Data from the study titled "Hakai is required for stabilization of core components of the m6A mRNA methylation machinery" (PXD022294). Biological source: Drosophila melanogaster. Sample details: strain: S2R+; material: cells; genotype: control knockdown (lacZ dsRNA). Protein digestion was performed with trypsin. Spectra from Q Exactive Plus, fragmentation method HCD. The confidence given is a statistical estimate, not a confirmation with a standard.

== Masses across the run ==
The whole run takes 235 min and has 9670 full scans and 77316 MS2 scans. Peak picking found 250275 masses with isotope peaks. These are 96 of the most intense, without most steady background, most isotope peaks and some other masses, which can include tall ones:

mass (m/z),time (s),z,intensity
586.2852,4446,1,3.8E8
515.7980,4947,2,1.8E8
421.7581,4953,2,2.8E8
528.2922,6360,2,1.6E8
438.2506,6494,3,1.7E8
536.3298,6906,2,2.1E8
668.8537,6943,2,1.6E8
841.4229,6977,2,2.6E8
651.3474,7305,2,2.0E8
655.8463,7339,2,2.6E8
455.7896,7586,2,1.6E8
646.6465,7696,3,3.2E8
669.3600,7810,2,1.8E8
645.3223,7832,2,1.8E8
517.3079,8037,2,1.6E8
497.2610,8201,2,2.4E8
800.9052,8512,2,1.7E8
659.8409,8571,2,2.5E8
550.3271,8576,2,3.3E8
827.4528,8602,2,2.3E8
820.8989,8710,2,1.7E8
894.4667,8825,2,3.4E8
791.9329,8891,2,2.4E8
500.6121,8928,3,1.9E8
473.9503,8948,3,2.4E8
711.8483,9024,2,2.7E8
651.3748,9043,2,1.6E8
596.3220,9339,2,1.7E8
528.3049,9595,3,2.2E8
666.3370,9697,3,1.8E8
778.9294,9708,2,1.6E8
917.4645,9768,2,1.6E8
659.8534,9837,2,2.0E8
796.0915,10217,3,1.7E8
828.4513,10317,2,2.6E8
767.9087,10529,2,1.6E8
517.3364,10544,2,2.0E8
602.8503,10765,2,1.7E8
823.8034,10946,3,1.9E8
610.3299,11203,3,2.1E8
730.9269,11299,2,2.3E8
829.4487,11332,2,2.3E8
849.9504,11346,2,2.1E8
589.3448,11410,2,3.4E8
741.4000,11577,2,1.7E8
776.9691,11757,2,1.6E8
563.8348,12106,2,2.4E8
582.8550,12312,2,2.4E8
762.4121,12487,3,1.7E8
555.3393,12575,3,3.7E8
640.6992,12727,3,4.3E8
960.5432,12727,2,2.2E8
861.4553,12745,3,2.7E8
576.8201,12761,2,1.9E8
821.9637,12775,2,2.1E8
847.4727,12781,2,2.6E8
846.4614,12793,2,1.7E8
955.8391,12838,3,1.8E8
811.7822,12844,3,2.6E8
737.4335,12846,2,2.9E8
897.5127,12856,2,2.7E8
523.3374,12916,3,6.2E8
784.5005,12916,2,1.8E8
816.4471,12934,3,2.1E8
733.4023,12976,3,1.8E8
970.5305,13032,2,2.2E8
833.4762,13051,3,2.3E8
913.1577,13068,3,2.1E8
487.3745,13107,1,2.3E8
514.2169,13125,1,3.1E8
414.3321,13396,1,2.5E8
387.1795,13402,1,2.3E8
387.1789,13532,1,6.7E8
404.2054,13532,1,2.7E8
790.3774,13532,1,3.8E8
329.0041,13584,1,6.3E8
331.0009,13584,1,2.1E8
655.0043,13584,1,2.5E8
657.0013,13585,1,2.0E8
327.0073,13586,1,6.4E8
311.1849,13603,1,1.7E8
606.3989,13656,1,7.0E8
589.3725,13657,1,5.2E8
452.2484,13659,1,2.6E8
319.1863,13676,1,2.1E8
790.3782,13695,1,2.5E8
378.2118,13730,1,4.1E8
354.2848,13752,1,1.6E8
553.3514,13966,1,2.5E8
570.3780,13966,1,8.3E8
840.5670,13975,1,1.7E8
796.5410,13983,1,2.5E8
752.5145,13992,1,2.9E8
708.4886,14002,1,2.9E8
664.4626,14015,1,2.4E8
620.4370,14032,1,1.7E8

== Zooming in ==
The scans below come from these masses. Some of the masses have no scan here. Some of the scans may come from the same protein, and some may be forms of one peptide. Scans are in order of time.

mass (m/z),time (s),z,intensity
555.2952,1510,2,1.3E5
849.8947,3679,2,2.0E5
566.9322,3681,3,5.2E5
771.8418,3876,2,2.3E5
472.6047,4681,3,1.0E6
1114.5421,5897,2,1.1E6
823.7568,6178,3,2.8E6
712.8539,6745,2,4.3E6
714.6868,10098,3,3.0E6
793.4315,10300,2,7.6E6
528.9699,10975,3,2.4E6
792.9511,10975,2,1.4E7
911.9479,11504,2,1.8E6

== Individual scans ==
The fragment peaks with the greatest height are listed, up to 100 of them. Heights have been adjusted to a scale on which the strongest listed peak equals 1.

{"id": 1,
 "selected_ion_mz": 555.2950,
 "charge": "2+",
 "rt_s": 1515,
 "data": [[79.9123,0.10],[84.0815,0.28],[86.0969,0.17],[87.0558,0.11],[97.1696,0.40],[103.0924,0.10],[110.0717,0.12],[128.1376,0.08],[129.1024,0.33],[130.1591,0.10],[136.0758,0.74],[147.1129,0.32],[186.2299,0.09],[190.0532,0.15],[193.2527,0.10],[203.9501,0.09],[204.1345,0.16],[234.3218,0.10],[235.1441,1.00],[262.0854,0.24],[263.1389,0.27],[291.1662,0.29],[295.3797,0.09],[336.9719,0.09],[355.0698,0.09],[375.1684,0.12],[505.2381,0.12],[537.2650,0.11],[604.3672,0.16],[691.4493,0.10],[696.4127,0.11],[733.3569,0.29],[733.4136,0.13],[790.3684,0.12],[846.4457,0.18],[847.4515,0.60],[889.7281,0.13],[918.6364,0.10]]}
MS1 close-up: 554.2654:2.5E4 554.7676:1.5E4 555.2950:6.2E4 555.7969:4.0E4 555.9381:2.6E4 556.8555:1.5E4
Best candidate: YVNEVTKEK
Match confidence: 0.80
Alternatives: none close
Protein: Short stop, isoform H (shot, A1Z9J3), if the peptide is right
Peak assignments: K-NH3 immonium at 84.0815 | N immonium at 87.0558 | y1-H2O at 129.1024 | Y immonium at 136.0758 | y1 at 147.1129 | a2 at 235.1441 | b2 at 263.1389 | y5 at 604.3672 | y6 at 733.4136 | y7 at 847.4515

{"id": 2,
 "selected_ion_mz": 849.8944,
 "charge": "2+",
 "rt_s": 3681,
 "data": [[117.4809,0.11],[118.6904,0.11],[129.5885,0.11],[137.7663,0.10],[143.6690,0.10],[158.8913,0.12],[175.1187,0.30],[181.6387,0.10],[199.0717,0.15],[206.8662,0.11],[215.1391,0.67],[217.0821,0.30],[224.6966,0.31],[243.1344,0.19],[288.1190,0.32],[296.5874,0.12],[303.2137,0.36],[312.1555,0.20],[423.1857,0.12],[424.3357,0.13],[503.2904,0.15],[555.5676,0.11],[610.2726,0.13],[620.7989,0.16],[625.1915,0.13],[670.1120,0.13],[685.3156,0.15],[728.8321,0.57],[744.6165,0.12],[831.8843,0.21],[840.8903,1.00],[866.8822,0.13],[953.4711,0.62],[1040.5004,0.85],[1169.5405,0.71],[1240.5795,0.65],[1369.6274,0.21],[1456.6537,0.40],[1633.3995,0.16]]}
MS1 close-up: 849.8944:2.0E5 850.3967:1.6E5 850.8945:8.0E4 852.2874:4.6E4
Best candidate: EISEAESGYETAEKR
Match confidence: 0.99
Alternatives: none close
Protein: Short stop, isoform H (shot, A1Z9J3)
Peak assignments: y1 at 175.1187 | int(SE-H2O) at 199.0717 | a2 at 215.1391 | int(SE) at 217.0821 | b2 at 243.1344 | int(SEA) at 288.1190 | y2 at 303.2137 | b3-H2O at 312.1555 | y4 at 503.2904 | y11 2+ at 620.7989 | y12 2+ at 685.3156 | y13 2+ at 728.8321 | p-H2O 2+ at 840.8903 | y8 at 953.4711 | y9 at 1040.5004 | y10 at 1169.5405 | y11 at 1240.5795 | y12 at 1369.6274 | y13 at 1456.6537

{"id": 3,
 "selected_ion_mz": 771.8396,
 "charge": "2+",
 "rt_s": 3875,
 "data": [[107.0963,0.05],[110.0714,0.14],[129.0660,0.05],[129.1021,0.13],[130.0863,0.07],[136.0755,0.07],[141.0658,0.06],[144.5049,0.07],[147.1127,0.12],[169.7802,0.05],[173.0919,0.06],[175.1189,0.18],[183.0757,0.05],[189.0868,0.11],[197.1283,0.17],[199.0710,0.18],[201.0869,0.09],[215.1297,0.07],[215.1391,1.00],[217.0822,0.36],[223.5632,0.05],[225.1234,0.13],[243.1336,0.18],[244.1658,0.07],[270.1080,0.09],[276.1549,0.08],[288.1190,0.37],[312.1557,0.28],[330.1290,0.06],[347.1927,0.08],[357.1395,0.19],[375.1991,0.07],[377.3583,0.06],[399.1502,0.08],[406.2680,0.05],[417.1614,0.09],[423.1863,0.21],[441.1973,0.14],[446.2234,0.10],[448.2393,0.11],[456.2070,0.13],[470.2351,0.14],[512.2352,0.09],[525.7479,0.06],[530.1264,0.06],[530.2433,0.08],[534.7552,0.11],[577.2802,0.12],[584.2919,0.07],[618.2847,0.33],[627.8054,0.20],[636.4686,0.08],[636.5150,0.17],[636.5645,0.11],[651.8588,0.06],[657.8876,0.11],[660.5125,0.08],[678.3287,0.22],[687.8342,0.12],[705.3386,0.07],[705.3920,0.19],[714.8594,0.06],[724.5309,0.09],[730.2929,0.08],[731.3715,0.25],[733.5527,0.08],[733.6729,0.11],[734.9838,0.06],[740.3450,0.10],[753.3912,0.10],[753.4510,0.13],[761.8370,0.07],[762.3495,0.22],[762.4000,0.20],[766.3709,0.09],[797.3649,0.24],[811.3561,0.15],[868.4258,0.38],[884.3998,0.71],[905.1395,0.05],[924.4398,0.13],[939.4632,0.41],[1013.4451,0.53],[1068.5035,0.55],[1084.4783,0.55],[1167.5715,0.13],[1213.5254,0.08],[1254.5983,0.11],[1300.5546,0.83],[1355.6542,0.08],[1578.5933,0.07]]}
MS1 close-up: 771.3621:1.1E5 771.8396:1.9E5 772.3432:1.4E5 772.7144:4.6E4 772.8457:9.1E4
Compared with scan 2, the neutral mass is about 156.11 Da lighter. Shared peaks include scan 2's b2. Shifted by that mass: that scan's y8 to 797.3649 (y7 here), y9 to 884.3998 (y8 here), y10 to 1013.4451 (y9 here), y11 to 1084.4783 (y10 here), y12 to 1213.5254 (y11 here).
Best candidate: EISEAESGYETAEK
Match confidence: 0.90
Alternatives: none close
Protein: Short stop, isoform H (shot, A1Z9J3)
Peak assignments: y1-H2O at 129.1021 | y1-NH3 at 130.0863 | Y immonium at 136.0755 | y1 at 147.1127 | a2 at 215.1391 | b2-H2O at 225.1234 | b2 at 243.1336 | int(SEA-H2O) at 270.1080 | y2 at 276.1549 | int(SEA) at 288.1190 | b3-H2O at 312.1557 | int(EAE) at 330.1290 | y3 at 347.1927 | int(SEAE) at 417.1614 | b4-H2O at 441.1973 | y4 at 448.2393 | b5-H2O at 512.2352 | b5 at 530.2433 | y5 at 577.2802 | y6 at 740.3450 | y7 at 797.3649 | y8 at 884.3998 | y9 at 1013.4451 | y10 at 1084.4783 | y11 at 1213.5254 | y12 at 1300.5546

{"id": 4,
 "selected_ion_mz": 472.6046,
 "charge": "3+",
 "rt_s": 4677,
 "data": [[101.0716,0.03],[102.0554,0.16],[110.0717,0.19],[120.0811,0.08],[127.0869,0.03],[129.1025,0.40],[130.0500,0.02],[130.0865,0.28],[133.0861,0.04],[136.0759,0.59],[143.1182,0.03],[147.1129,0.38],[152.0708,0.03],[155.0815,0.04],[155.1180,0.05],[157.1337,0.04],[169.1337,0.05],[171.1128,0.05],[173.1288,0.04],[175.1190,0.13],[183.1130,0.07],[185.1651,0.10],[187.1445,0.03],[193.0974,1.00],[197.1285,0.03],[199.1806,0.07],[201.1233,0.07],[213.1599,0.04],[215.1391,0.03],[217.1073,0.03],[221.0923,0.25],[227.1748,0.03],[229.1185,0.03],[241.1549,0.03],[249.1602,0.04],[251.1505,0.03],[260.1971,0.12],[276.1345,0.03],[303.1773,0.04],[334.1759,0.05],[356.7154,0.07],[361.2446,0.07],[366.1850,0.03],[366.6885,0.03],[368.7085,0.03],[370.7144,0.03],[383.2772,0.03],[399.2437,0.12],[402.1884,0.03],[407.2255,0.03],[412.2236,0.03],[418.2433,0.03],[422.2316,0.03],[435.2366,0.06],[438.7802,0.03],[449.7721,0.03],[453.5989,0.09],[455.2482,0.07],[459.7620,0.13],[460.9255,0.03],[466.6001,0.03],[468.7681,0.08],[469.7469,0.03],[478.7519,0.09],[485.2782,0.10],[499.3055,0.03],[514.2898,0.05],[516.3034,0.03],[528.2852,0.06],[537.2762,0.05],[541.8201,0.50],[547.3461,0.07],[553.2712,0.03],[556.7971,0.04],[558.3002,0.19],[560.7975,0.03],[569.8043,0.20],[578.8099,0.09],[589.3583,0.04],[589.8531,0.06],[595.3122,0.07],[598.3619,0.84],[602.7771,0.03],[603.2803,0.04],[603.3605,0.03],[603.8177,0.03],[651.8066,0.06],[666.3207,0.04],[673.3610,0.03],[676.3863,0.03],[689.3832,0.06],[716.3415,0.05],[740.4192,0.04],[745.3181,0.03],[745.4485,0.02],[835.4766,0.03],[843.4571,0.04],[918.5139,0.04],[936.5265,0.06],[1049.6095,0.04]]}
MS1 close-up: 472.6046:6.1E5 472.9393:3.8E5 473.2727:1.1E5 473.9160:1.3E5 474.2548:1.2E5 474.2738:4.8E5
Best candidate: GYLIRHESVTIK
Match confidence: 0.99
Alternatives: none close
Protein: Short stop, isoform H (shot, A1Z9J3)
Peak assignments: E immonium at 102.0554 | H immonium at 110.0717 | y1-H2O at 129.1025 | y1-NH3 at 130.0865 | Y immonium at 136.0759 | y1 at 147.1129 | int(VT-CO) at 173.1288 | int(VT-H2O) at 183.1130 | int(TI-CO) at 187.1445 | a2 at 193.0974 | int(TI-H2O) at 197.1285 | int(LI-CO) at 199.1806 | int(VT) at 201.1233 | int(TI) at 215.1391 | b2 at 221.0923 | int(LI) at 227.1748 | y2 at 260.1971 | b3 at 334.1759 | y3 at 361.2446 | b6 2+ at 370.7144 | int(LIR) at 383.2772 | y10 3+ at 399.2437 | y7 2+ at 407.2255 | b7 2+ at 435.2366 | y11 3+ at 453.5989 | p-H2O 3+ at 466.6001 | b8-H2O 2+ at 469.7469 | b8 2+ at 478.7519 | y8 2+ at 485.2782 | b9 2+ at 528.2852 | y9 2+ at 541.8201 | y5 at 547.3461 | b10-H2O 2+ at 569.8043 | b10 2+ at 578.8099 | y10-H2O 2+ at 589.3583 | y10-NH3 2+ at 589.8531 | y10 2+ at 598.3619 | b5 at 603.3605 | y6 at 676.3863 | b6 at 740.4192

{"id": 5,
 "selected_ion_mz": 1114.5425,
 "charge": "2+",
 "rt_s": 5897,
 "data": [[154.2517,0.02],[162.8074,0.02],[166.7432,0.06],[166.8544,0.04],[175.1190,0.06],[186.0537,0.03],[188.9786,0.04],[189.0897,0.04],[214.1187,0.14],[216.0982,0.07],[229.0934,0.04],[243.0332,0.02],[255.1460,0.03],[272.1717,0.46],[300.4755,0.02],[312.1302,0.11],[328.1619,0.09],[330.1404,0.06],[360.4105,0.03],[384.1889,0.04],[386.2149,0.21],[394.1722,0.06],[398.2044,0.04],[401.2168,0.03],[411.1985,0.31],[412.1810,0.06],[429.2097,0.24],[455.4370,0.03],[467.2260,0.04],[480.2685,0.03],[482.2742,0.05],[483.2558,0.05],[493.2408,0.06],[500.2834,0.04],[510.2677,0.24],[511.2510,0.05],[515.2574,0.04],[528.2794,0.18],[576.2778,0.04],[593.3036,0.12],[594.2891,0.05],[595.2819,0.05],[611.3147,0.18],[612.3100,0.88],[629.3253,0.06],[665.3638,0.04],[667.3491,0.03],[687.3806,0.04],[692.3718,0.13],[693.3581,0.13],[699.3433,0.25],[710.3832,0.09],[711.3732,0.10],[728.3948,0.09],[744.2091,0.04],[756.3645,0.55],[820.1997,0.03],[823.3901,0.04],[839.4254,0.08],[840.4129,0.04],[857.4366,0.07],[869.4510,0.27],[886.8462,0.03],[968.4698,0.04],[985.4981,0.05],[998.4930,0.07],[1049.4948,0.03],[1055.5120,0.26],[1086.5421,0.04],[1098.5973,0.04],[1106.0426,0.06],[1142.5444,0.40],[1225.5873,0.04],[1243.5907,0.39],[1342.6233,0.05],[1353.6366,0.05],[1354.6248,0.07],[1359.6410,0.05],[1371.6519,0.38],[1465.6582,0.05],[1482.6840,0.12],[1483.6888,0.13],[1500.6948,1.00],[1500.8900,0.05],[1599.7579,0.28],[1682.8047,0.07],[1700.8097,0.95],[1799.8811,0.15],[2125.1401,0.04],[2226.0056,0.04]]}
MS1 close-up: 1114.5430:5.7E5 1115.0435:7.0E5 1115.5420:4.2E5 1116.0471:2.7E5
Best candidate: VNNTVTVEQTSGELGSPENPR
Match confidence: 0.99
Alternatives: none close
Protein: Short stop, isoform H (shot, A1Z9J3)
Peak assignments: y1 at 175.1190 | b2 at 214.1187 | int(NT) at 216.0982 | int(NN) at 229.0934 | y2-NH3 at 255.1460 | y2 at 272.1717 | int(NNT-H2O) at 312.1302 | b3 at 328.1619 | int(NNT) at 330.1404 | y3 at 386.2149 | a4 at 401.2168 | b4-H2O at 411.1985 | b4-NH3 at 412.1810 | b4 at 429.2097 | a5 at 500.2834 | b5-H2O at 510.2677 | b5-NH3 at 511.2510 | y4 at 515.2574 | b5 at 528.2794 | y5-NH3 at 595.2819 | b6-H2O at 611.3147 | y5 at 612.3100 | b6 at 629.3253 | y6 at 699.3433 | b7-H2O at 710.3832 | b7-NH3 at 711.3732 | b7 at 728.3948 | y7 at 756.3645 | b8-H2O at 839.4254 | b8-NH3 at 840.4129 | b8 at 857.4366 | y8 at 869.4510 | b9-NH3 at 968.4698 | b9 at 985.4981 | y9 at 998.4930 | y10 at 1055.5120 | b10 at 1086.5421 | y11 at 1142.5444 | y12-H2O at 1225.5873 | y12 at 1243.5907 | b13-NH3 at 1342.6233 | y13-H2O at 1353.6366 | y13-NH3 at 1354.6248 | b13 at 1359.6410 | y13 at 1371.6519 | y14-H2O at 1482.6840 | y14-H2O M+1 at 1483.6888 | y14 at 1500.6948 | y15 at 1599.7579 | y16-H2O at 1682.8047 | y16 at 1700.8097 | y17 at 1799.8811

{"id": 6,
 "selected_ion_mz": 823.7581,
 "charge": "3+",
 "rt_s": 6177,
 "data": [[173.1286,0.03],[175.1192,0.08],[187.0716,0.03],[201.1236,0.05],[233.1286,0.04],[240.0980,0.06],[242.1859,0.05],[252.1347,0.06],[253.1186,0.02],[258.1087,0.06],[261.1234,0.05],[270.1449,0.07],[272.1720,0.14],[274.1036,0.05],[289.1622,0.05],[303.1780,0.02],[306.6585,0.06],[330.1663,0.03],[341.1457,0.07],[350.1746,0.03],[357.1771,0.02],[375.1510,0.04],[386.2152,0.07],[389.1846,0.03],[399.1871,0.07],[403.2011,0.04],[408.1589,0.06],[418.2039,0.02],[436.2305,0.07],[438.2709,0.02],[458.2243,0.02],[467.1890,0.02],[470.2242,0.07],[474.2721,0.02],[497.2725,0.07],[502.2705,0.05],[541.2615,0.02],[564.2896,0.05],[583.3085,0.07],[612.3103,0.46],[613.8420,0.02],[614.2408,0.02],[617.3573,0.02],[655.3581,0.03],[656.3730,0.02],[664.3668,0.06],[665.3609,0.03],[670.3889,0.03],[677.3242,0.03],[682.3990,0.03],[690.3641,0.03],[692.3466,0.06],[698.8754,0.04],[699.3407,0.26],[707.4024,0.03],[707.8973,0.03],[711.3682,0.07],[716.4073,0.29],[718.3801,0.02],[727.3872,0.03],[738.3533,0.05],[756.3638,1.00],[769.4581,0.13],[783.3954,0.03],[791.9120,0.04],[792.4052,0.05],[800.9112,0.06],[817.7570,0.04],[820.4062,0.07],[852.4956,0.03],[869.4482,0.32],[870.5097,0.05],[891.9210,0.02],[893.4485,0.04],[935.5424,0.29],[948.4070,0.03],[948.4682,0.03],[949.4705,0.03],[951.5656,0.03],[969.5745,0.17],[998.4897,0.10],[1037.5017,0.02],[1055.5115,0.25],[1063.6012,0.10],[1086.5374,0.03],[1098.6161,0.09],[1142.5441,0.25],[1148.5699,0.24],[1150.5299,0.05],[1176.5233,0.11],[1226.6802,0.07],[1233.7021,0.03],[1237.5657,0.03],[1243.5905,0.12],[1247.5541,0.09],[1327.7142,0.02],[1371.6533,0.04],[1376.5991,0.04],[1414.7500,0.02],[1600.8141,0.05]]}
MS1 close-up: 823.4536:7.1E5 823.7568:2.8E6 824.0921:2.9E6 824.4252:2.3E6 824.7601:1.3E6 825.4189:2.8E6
Compared with scan 5, this peptide measures about 241.18 Da heavier. Recurring here: scan 5's y6, y7, y8, y9, y10, y11, y12 and y13. Shifted by that mass: scan 5's b4 to 670.3889 (b6 here), b5 to 769.4581 (b7 here), b6 to 870.5097 (b8 here), b7 to 969.5745 (b9 here), b8 to 1098.6161 (b10 here).
Best candidate: IKVNNTVTVEQTSGELGSPENPR
Match confidence: 0.99
Alternatives: none close
Protein: Short stop, isoform H (shot, A1Z9J3)
Peak assignments: int(TV-CO) at 173.1286 | y1 at 175.1192 | int(GE) at 187.0716 | int(TV) at 201.1236 | int(EQ-H2O) at 240.0980 | b2 at 242.1859 | int(EQ) at 258.1087 | y2 at 272.1720 | int(SGE) at 274.1036 | y5 2+ at 306.6585 | int(TVE) at 330.1663 | int(PEN) at 341.1457 | y6 2+ at 350.1746 | int(VEQ) at 357.1771 | int(TSGE) at 375.1510 | y3 at 386.2152 | b4-NH3 at 438.2709 | int(TVEQ) at 458.2243 | y5 at 612.3103 | b11 2+ at 613.8420 | b12-H2O 2+ at 655.3581 | b12 2+ at 664.3668 | b6 at 670.3889 | y13-H2O 2+ at 677.3242 | b13-H2O 2+ at 698.8754 | y6 at 699.3407 | b14-H2O 2+ at 727.3872 | y7-H2O at 738.3533 | y7 at 756.3638 | b7 at 769.4581 | b15-H2O 2+ at 791.9120 | b15-NH3 2+ at 792.4052 | b15 2+ at 800.9112 | p-H2O 3+ at 817.7570 | b8-H2O at 852.4956 | y8 at 869.4482 | b8 at 870.5097 | y17-NH3 2+ at 891.9210 | b9-H2O at 951.5656 | b9 at 969.5745 | y9 at 998.4897 | y10-H2O at 1037.5017 | y10 at 1055.5115 | b10 at 1098.6161 | y11 at 1142.5441 | b11 at 1226.6802 | y12 at 1243.5905 | b12 at 1327.7142 | y13 at 1371.6533 | b13 at 1414.7500 | b15 at 1600.8141

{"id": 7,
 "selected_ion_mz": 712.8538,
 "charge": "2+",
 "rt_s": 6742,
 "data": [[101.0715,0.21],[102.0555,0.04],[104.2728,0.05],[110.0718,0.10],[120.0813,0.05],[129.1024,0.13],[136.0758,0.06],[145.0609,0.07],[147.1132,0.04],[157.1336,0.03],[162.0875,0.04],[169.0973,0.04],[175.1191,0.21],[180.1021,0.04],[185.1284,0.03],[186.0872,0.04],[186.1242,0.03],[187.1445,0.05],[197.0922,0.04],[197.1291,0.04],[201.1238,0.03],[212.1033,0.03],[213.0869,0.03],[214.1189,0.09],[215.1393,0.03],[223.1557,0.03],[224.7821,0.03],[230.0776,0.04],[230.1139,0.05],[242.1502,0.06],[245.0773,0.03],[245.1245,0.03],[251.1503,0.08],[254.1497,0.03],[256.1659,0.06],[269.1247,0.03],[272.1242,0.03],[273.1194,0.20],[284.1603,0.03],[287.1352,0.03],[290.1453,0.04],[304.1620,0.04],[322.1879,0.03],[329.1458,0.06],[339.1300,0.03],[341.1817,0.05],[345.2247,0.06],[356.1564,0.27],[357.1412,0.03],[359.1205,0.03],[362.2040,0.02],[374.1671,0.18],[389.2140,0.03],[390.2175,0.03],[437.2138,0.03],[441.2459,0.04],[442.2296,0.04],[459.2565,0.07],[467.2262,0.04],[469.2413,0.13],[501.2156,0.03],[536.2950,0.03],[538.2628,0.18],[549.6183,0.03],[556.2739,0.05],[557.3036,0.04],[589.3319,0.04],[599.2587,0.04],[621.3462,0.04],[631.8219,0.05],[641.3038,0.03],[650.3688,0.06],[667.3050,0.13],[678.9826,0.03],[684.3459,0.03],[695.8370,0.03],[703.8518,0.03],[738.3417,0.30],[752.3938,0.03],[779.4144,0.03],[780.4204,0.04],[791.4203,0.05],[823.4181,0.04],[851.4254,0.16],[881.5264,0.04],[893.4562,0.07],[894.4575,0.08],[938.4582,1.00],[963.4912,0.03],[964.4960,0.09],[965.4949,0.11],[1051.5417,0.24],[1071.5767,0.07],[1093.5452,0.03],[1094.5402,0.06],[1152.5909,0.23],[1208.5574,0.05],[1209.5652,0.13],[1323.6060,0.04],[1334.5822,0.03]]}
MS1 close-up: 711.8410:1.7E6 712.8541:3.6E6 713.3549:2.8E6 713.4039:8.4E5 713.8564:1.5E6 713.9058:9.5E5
Best candidate: SGQTISLAEAYER
Match confidence: 0.99
Alternatives: none close
Protein: Short stop, isoform H (shot, A1Z9J3)
Peak assignments: Q immonium at 101.0715 | E immonium at 102.0555 | Y immonium at 136.0758 | b2 at 145.0609 | int(LA-CO) at 157.1336 | y1 at 175.1191 | int(LA) at 185.1284 | int(GQ) at 186.0872 | int(TI-CO) at 187.1445 | int(TI-H2O) at 197.1291 | int(IS) at 201.1238 | int(QT-H2O) at 212.1033 | int(TI) at 215.1393 | int(QT) at 230.1139 | a3 at 245.1245 | int(AEA) at 272.1242 | b3 at 273.1194 | y2-NH3 at 287.1352 | y2 at 304.1620 | b4-H2O at 356.1564 | b4-NH3 at 357.1412 | b4 at 374.1671 | y3 at 467.2262 | b5-H2O at 469.2413 | y4 at 538.2628 | b6-H2O at 556.2739 | y11-H2O 2+ at 631.8219 | y5 at 667.3050 | p-H2O 2+ at 703.8518 | y6 at 738.3417 | y7 at 851.4254 | y8 at 938.4582 | y9 at 1051.5417 | y10 at 1152.5909

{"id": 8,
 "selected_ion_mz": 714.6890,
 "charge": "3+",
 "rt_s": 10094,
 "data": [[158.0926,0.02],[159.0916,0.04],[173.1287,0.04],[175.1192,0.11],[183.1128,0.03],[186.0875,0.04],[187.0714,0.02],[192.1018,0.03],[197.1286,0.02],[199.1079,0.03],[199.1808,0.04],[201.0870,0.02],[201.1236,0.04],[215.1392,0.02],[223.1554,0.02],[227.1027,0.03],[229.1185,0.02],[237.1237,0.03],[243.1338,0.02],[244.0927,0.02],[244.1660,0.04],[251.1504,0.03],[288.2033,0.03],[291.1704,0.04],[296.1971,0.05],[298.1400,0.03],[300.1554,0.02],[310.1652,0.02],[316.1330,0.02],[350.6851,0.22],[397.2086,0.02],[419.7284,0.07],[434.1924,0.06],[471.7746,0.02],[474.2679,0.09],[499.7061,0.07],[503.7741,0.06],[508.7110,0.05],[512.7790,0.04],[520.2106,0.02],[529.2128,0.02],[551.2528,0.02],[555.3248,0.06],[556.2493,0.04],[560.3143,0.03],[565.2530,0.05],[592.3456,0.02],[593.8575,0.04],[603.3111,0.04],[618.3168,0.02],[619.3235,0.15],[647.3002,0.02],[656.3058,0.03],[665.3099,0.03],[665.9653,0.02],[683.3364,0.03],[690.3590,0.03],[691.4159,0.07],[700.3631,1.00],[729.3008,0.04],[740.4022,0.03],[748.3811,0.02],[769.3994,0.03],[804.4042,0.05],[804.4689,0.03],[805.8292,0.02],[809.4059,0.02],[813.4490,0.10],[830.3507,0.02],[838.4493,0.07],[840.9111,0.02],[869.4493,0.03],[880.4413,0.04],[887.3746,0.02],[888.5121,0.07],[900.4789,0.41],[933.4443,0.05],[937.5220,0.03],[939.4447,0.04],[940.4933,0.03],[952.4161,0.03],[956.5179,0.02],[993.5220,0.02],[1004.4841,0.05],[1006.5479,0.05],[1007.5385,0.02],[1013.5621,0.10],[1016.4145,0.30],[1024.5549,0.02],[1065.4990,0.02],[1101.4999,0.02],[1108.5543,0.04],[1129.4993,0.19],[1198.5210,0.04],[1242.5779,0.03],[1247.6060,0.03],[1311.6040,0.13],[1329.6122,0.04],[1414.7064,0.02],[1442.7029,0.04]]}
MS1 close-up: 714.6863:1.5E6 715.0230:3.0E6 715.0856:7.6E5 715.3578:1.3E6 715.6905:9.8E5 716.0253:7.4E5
Best candidate: YRDFM(ox)TGELISIPEAVER
Match confidence: 0.99
Alternatives: none close
Protein: Short stop, isoform H (shot, A1Z9J3)
Peak assignments: y1-NH3 at 158.0926 | int(IS-CO) at 173.1287 | y1 at 175.1192 | int(IS-H2O) at 183.1128 | int(GE) at 187.0714 | int(PE-CO) at 199.1079 | int(EA) at 201.0870 | int(IS) at 201.1236 | int(EL-CO) at 215.1392 | int(PE) at 227.1027 | int(VE) at 229.1185 | int(EL) at 243.1338 | int(PEA) at 298.1400 | int(GEL) at 300.1554 | y6 2+ at 350.6851 | int(PEAV) at 397.2086 | y4 at 474.2679 | b8-H2O 2+ at 499.7061 | b8 2+ at 508.7110 | b9-H2O 2+ at 556.2493 | b9 2+ at 565.2530 | y5 at 603.3111 | b11-H2O 2+ at 656.3058 | b11 2+ at 665.3099 | y6-NH3 at 683.3364 | y6 at 700.3631 | b5 at 729.3008 | y7 at 813.4490 | b6 at 830.3507 | b7 at 887.3746 | y8 at 900.4789 | b8-CH4SO at 952.4161 | y9 at 1013.5621 | b8 at 1016.4145 | b9-CH4SO at 1065.4990 | a9 at 1101.4999 | b9 at 1129.4993 | b10 at 1242.5779 | b11-H2O at 1311.6040 | b11 at 1329.6122 | a12 at 1414.7064 | b12 at 1442.7029

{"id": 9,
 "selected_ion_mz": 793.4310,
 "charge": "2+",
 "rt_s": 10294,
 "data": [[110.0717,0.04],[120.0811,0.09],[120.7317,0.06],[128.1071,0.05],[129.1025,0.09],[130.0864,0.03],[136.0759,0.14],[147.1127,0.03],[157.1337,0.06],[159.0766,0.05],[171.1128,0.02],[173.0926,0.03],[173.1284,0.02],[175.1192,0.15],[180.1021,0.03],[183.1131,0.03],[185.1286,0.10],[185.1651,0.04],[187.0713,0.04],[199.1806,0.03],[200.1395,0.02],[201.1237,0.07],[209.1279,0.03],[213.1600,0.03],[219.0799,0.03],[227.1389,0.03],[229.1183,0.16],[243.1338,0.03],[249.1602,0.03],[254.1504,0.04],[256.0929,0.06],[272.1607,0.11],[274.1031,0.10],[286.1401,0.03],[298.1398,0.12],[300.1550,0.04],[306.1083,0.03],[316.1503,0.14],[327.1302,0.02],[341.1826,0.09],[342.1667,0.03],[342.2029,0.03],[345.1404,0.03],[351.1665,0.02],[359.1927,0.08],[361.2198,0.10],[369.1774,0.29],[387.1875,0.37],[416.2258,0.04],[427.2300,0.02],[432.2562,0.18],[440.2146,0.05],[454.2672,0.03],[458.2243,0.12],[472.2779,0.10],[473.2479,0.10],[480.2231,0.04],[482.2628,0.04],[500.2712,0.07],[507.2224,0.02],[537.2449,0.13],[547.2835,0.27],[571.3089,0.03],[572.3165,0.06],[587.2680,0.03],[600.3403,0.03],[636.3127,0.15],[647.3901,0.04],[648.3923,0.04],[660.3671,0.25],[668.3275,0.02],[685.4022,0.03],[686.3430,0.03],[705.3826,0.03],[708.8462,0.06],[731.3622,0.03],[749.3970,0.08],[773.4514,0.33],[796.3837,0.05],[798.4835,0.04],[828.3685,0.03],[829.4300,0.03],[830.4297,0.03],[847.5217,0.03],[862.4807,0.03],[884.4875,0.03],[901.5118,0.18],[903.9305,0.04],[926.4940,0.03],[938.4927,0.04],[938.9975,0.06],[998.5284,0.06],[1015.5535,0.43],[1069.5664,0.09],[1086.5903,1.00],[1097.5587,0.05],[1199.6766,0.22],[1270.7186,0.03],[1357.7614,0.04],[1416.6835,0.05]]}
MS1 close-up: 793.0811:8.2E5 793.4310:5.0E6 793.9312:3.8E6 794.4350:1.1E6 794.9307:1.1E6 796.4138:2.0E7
Best candidate: LDSAIANQLIDASVR
Match confidence: 0.99
Alternatives: none close
Protein: Short stop, isoform H (shot, A1Z9J3)
Peak assignments: int(SA) at 159.0766 | y1 at 175.1192 | int(DA) at 187.0713 | a2 at 201.1237 | b2 at 229.1183 | int(DSA-H2O) at 256.0929 | int(DSA) at 274.1031 | b3-H2O at 298.1398 | int(IDA) at 300.1550 | b3 at 316.1503 | int(LID) at 342.2029 | a4 at 359.1927 | y3 at 361.2198 | b4-H2O at 369.1774 | b4 at 387.1875 | int(IANQ) at 427.2300 | y4 at 432.2562 | a5 at 472.2779 | b5-H2O at 482.2628 | b5 at 500.2712 | y5 at 547.2835 | b6 at 571.3089 | y11 2+ at 600.3403 | y6 at 660.3671 | b7-NH3 at 668.3275 | y7 at 773.4514 | b8-NH3 at 796.3837 | y8-NH3 at 884.4875 | y8 at 901.5118 | b9 at 926.4940 | y9-NH3 at 998.5284 | y9 at 1015.5535 | y10-NH3 at 1069.5664 | y10 at 1086.5903 | y11 at 1199.6766 | y12 at 1270.7186
Probably mixed in: ALSDAEVSKSEIGEVLLVGGM(ox)TR/3 at m/z 793.08, with b2 at 185.1286 | b3 at 272.1607 | b5 at 458.2243 | y4 at 480.2231 | y5 at 537.2449 | b6 at 587.2680 | y6 at 636.3127 | y7 at 749.3970 | y8 at 862.4807 | b14 at 1416.6835

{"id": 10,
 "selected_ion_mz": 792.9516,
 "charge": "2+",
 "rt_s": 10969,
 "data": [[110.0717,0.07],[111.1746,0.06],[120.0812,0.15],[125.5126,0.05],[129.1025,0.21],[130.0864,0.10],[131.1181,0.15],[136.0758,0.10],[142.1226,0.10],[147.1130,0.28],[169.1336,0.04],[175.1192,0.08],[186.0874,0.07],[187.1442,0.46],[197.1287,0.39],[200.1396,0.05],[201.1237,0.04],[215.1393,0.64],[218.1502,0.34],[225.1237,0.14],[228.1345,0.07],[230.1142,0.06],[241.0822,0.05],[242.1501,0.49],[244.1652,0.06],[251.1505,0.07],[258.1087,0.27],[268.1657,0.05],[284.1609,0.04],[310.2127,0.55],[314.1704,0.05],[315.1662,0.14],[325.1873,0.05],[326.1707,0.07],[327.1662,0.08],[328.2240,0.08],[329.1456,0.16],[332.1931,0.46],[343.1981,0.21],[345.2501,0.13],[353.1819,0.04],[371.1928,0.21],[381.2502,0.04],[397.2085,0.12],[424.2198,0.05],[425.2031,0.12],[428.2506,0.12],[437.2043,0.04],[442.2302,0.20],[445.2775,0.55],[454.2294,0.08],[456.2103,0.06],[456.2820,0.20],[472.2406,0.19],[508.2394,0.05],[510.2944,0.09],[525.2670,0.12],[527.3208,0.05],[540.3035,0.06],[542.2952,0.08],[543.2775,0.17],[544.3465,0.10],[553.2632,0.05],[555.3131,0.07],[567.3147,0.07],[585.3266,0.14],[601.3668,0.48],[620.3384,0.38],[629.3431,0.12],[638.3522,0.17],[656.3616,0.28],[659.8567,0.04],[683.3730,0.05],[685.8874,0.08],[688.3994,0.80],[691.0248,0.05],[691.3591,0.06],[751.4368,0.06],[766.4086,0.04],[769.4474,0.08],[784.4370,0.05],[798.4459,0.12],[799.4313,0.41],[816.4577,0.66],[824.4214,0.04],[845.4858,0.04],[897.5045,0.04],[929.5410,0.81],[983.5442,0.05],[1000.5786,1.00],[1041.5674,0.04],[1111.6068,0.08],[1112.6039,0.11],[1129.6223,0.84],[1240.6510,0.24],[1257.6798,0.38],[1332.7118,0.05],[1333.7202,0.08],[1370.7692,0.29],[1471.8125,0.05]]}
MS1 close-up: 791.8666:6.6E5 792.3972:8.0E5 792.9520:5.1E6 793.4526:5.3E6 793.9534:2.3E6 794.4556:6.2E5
Best candidate: ITLQEALQSGVLNAK
Match confidence: 0.99
Alternatives: none close
Protein: Short stop, isoform H (shot, A1Z9J3)
Peak assignments: y1-H2O at 129.1025 | y1-NH3 at 130.0864 | y1 at 147.1130 | int(NA) at 186.0874 | a2 at 187.1442 | b2-H2O at 197.1287 | y2-H2O at 200.1396 | y2-NH3 at 201.1237 | b2 at 215.1393 | y2 at 218.1502 | int(LN) at 228.1345 | int(QE-CO) at 230.1142 | int(LQ) at 242.1501 | int(QE) at 258.1087 | b3-H2O at 310.2127 | int(EAL) at 314.1704 | y3-NH3 at 315.1662 | int(TLQ-H2O) at 325.1873 | b3 at 328.2240 | int(QEA) at 329.1456 | y3 at 332.1931 | int(TLQ) at 343.1981 | int(LQE-H2O) at 353.1819 | int(LQE) at 371.1928 | y4-NH3 at 428.2506 | int(LQEA) at 442.2302 | y4 at 445.2775 | b4 at 456.2820 | int(TLQE) at 472.2406 | y5-NH3 at 527.3208 | y5 at 544.3465 | b5-H2O at 567.3147 | b5 at 585.3266 | y6 at 601.3668 | y12-H2O 2+ at 620.3384 | y12 2+ at 629.3431 | b6-H2O at 638.3522 | b6 at 656.3616 | y13 2+ at 685.8874 | y7 at 688.3994 | b7-H2O at 751.4368 | b7 at 769.4474 | p-NH3 2+ at 784.4370 | y8-H2O at 798.4459 | y8-NH3 at 799.4313 | y8 at 816.4577 | b8 at 897.5045 | y9 at 929.5410 | y10-NH3 at 983.5442 | y10 at 1000.5786 | b10 at 1041.5674 | y11-H2O at 1111.6068 | y11-NH3 at 1112.6039 | y11 at 1129.6223 | y12-NH3 at 1240.6510 | y12 at 1257.6798 | y13 at 1370.7692 | y14 at 1471.8125

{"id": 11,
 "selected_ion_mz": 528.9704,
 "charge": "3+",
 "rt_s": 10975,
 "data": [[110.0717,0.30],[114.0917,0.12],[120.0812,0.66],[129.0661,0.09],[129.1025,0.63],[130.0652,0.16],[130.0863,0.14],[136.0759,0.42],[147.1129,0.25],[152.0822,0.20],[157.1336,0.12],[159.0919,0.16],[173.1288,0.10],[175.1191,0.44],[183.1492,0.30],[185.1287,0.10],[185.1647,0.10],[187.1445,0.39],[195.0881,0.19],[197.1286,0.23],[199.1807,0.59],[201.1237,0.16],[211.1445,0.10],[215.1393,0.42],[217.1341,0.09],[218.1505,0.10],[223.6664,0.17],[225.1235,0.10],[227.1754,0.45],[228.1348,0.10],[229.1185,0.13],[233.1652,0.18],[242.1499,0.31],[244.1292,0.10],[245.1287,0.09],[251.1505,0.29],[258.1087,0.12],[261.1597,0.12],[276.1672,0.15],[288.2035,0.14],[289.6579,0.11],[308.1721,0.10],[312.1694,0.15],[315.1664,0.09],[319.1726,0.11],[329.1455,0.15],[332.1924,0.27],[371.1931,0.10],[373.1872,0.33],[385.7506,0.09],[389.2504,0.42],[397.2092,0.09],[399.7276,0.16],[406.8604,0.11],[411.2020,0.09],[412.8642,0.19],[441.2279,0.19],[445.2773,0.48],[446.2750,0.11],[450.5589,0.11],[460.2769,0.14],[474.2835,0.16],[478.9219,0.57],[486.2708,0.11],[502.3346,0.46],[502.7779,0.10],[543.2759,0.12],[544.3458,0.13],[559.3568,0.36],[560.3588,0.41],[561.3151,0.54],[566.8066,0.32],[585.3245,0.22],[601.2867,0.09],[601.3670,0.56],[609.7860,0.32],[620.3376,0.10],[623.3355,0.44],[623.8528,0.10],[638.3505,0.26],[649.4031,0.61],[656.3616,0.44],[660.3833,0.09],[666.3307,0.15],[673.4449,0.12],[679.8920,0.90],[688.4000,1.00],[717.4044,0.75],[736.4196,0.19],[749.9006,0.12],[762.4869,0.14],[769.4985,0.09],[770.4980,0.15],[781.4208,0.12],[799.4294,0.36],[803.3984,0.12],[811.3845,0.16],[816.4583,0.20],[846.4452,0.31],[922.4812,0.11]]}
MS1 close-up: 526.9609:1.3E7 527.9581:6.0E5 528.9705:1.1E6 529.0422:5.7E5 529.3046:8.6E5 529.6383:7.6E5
The same neutral mass as scan 10, in a different charge state and at about the same time. The peaks in common include scan 10's y1, y2, y3, y4, y5, y6, y7 and y8.
Best candidate: ITLQEALQSGVLNAK
Match confidence: 0.99
Alternatives: none close
Protein: Short stop, isoform H (shot, A1Z9J3)
Peak assignments: y1-H2O at 129.1025 | y1-NH3 at 130.0863 | y1 at 147.1129 | a2 at 187.1445 | b2-H2O at 197.1286 | y2-NH3 at 201.1237 | b2 at 215.1393 | y2 at 218.1505 | int(SGV) at 244.1292 | y3-NH3 at 315.1664 | int(QEA) at 329.1455 | y3 at 332.1924 | int(LQE) at 371.1931 | y8-H2O 2+ at 399.7276 | y4 at 445.2773 | y5 at 544.3458 | b5 at 585.3245 | y6 at 601.3670 | y12-H2O 2+ at 620.3376 | b6-H2O at 638.3505 | b6 at 656.3616 | y7 at 688.4000 | y8-NH3 at 799.4294 | y8 at 816.4583

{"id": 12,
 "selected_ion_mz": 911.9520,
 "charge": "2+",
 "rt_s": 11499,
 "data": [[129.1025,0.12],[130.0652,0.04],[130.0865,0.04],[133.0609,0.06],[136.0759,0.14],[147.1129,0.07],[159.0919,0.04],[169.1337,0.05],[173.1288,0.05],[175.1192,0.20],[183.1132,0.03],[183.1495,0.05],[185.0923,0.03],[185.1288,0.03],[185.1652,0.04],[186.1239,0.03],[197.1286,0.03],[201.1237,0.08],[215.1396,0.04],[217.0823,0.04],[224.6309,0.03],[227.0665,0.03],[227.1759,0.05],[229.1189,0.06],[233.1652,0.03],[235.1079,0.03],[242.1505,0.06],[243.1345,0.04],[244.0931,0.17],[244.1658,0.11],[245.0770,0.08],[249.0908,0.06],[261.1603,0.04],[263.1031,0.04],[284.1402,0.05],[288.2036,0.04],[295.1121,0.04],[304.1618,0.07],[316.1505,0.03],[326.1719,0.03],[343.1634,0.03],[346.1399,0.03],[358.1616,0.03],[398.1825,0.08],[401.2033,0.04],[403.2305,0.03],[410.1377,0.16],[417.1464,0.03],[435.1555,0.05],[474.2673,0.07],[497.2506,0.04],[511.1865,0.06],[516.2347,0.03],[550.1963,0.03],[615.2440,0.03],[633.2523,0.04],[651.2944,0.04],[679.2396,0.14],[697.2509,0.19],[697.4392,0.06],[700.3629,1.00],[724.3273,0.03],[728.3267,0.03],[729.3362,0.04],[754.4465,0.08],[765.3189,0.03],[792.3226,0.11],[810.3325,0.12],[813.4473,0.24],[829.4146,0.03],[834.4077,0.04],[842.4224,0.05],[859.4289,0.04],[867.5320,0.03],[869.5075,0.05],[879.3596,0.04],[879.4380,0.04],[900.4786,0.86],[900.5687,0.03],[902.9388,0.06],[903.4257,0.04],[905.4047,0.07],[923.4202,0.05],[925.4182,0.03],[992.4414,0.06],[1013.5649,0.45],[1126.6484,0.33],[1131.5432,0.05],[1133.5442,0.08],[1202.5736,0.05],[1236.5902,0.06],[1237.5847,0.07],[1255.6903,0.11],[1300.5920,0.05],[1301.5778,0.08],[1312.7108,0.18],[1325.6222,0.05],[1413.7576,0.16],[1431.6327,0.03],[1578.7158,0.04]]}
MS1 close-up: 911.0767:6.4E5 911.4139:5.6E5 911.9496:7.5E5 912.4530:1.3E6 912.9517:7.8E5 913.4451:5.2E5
Compared with scan 8, this peptide measures about 319.16 Da lighter. Shared peaks include scan 8's y1, y4, y6, y7, y8 and y9. Shifted by that mass: scan 8's b5 to 410.1377 (b3 here), b6 to 511.1865 (b4 here), b8 to 697.2509 (b6 here), b9 to 810.3325 (b7 here), b10 to 923.4202 (b8 here).
Best candidate: DFM(ox)TGELISIPEAVER
Match confidence: 0.99
Alternatives: none close
Protein: Short stop, isoform H (shot, A1Z9J3)
Peak assignments: int(IS-CO) at 173.1288 | y1 at 175.1192 | int(IS-H2O) at 183.1132 | int(IS) at 201.1237 | int(EL-CO) at 215.1396 | int(LI) at 227.1759 | int(VE) at 229.1189 | a2 at 235.1079 | int(EL) at 243.1345 | int(M(ox)T) at 249.0908 | b2 at 263.1031 | int(FM(ox)) at 295.1121 | y2 at 304.1618 | b3-CH4SO at 346.1399 | int(TGEL) at 401.2033 | y3 at 403.2305 | b3 at 410.1377 | int(M(ox)TGE) at 435.1555 | y4 at 474.2673 | b4 at 511.1865 | b5-H2O at 550.1963 | b6-CH4SO at 633.2523 | b6-H2O at 679.2396 | b6 at 697.2509 | y6 at 700.3629 | b7-H2O at 792.3226 | b7 at 810.3325 | y7 at 813.4473 | y8 at 900.4786 | p-H2O 2+ at 902.9388 | b8-H2O at 905.4047 | b8 at 923.4202 | b9-H2O at 992.4414 | y9 at 1013.5649 | y10 at 1126.6484 | b11-H2O at 1202.5736 | y11 at 1255.6903 | y12 at 1312.7108 | y13 at 1413.7576

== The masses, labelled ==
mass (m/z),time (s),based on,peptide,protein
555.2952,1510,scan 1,YVNEVTKEK (uncertain),"shot, if the peptide is right"
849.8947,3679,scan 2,EISEAESGYETAEKR,shot
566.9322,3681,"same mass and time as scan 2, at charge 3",EISEAESGYETAEKR,shot
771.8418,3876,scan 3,EISEAESGYETAEK,shot
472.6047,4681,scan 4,GYLIRHESVTIK,shot
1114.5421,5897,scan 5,VNNTVTVEQTSGELGSPENPR,shot
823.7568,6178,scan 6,IKVNNTVTVEQTSGELGSPENPR,shot
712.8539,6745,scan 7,SGQTISLAEAYER,shot
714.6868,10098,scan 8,YRDFM(ox)TGELISIPEAVER,shot
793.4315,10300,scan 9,LDSAIANQLIDASVR,shot
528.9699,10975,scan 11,ITLQEALQSGVLNAK,shot
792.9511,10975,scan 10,ITLQEALQSGVLNAK,shot
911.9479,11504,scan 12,DFM(ox)TGELISIPEAVER,shot

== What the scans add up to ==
- Scans 2, 3, 4, 5, 6, 7, 8, 9, 10, 11 and 12: 10 peptides of Short stop, isoform H (shot, A1Z9J3). These scans cover residues 1577-1614, 1636-1660, 1692-1706, 1717-1731 and 1830-1847 of its 8805 residues. Scan 1 may belong here too.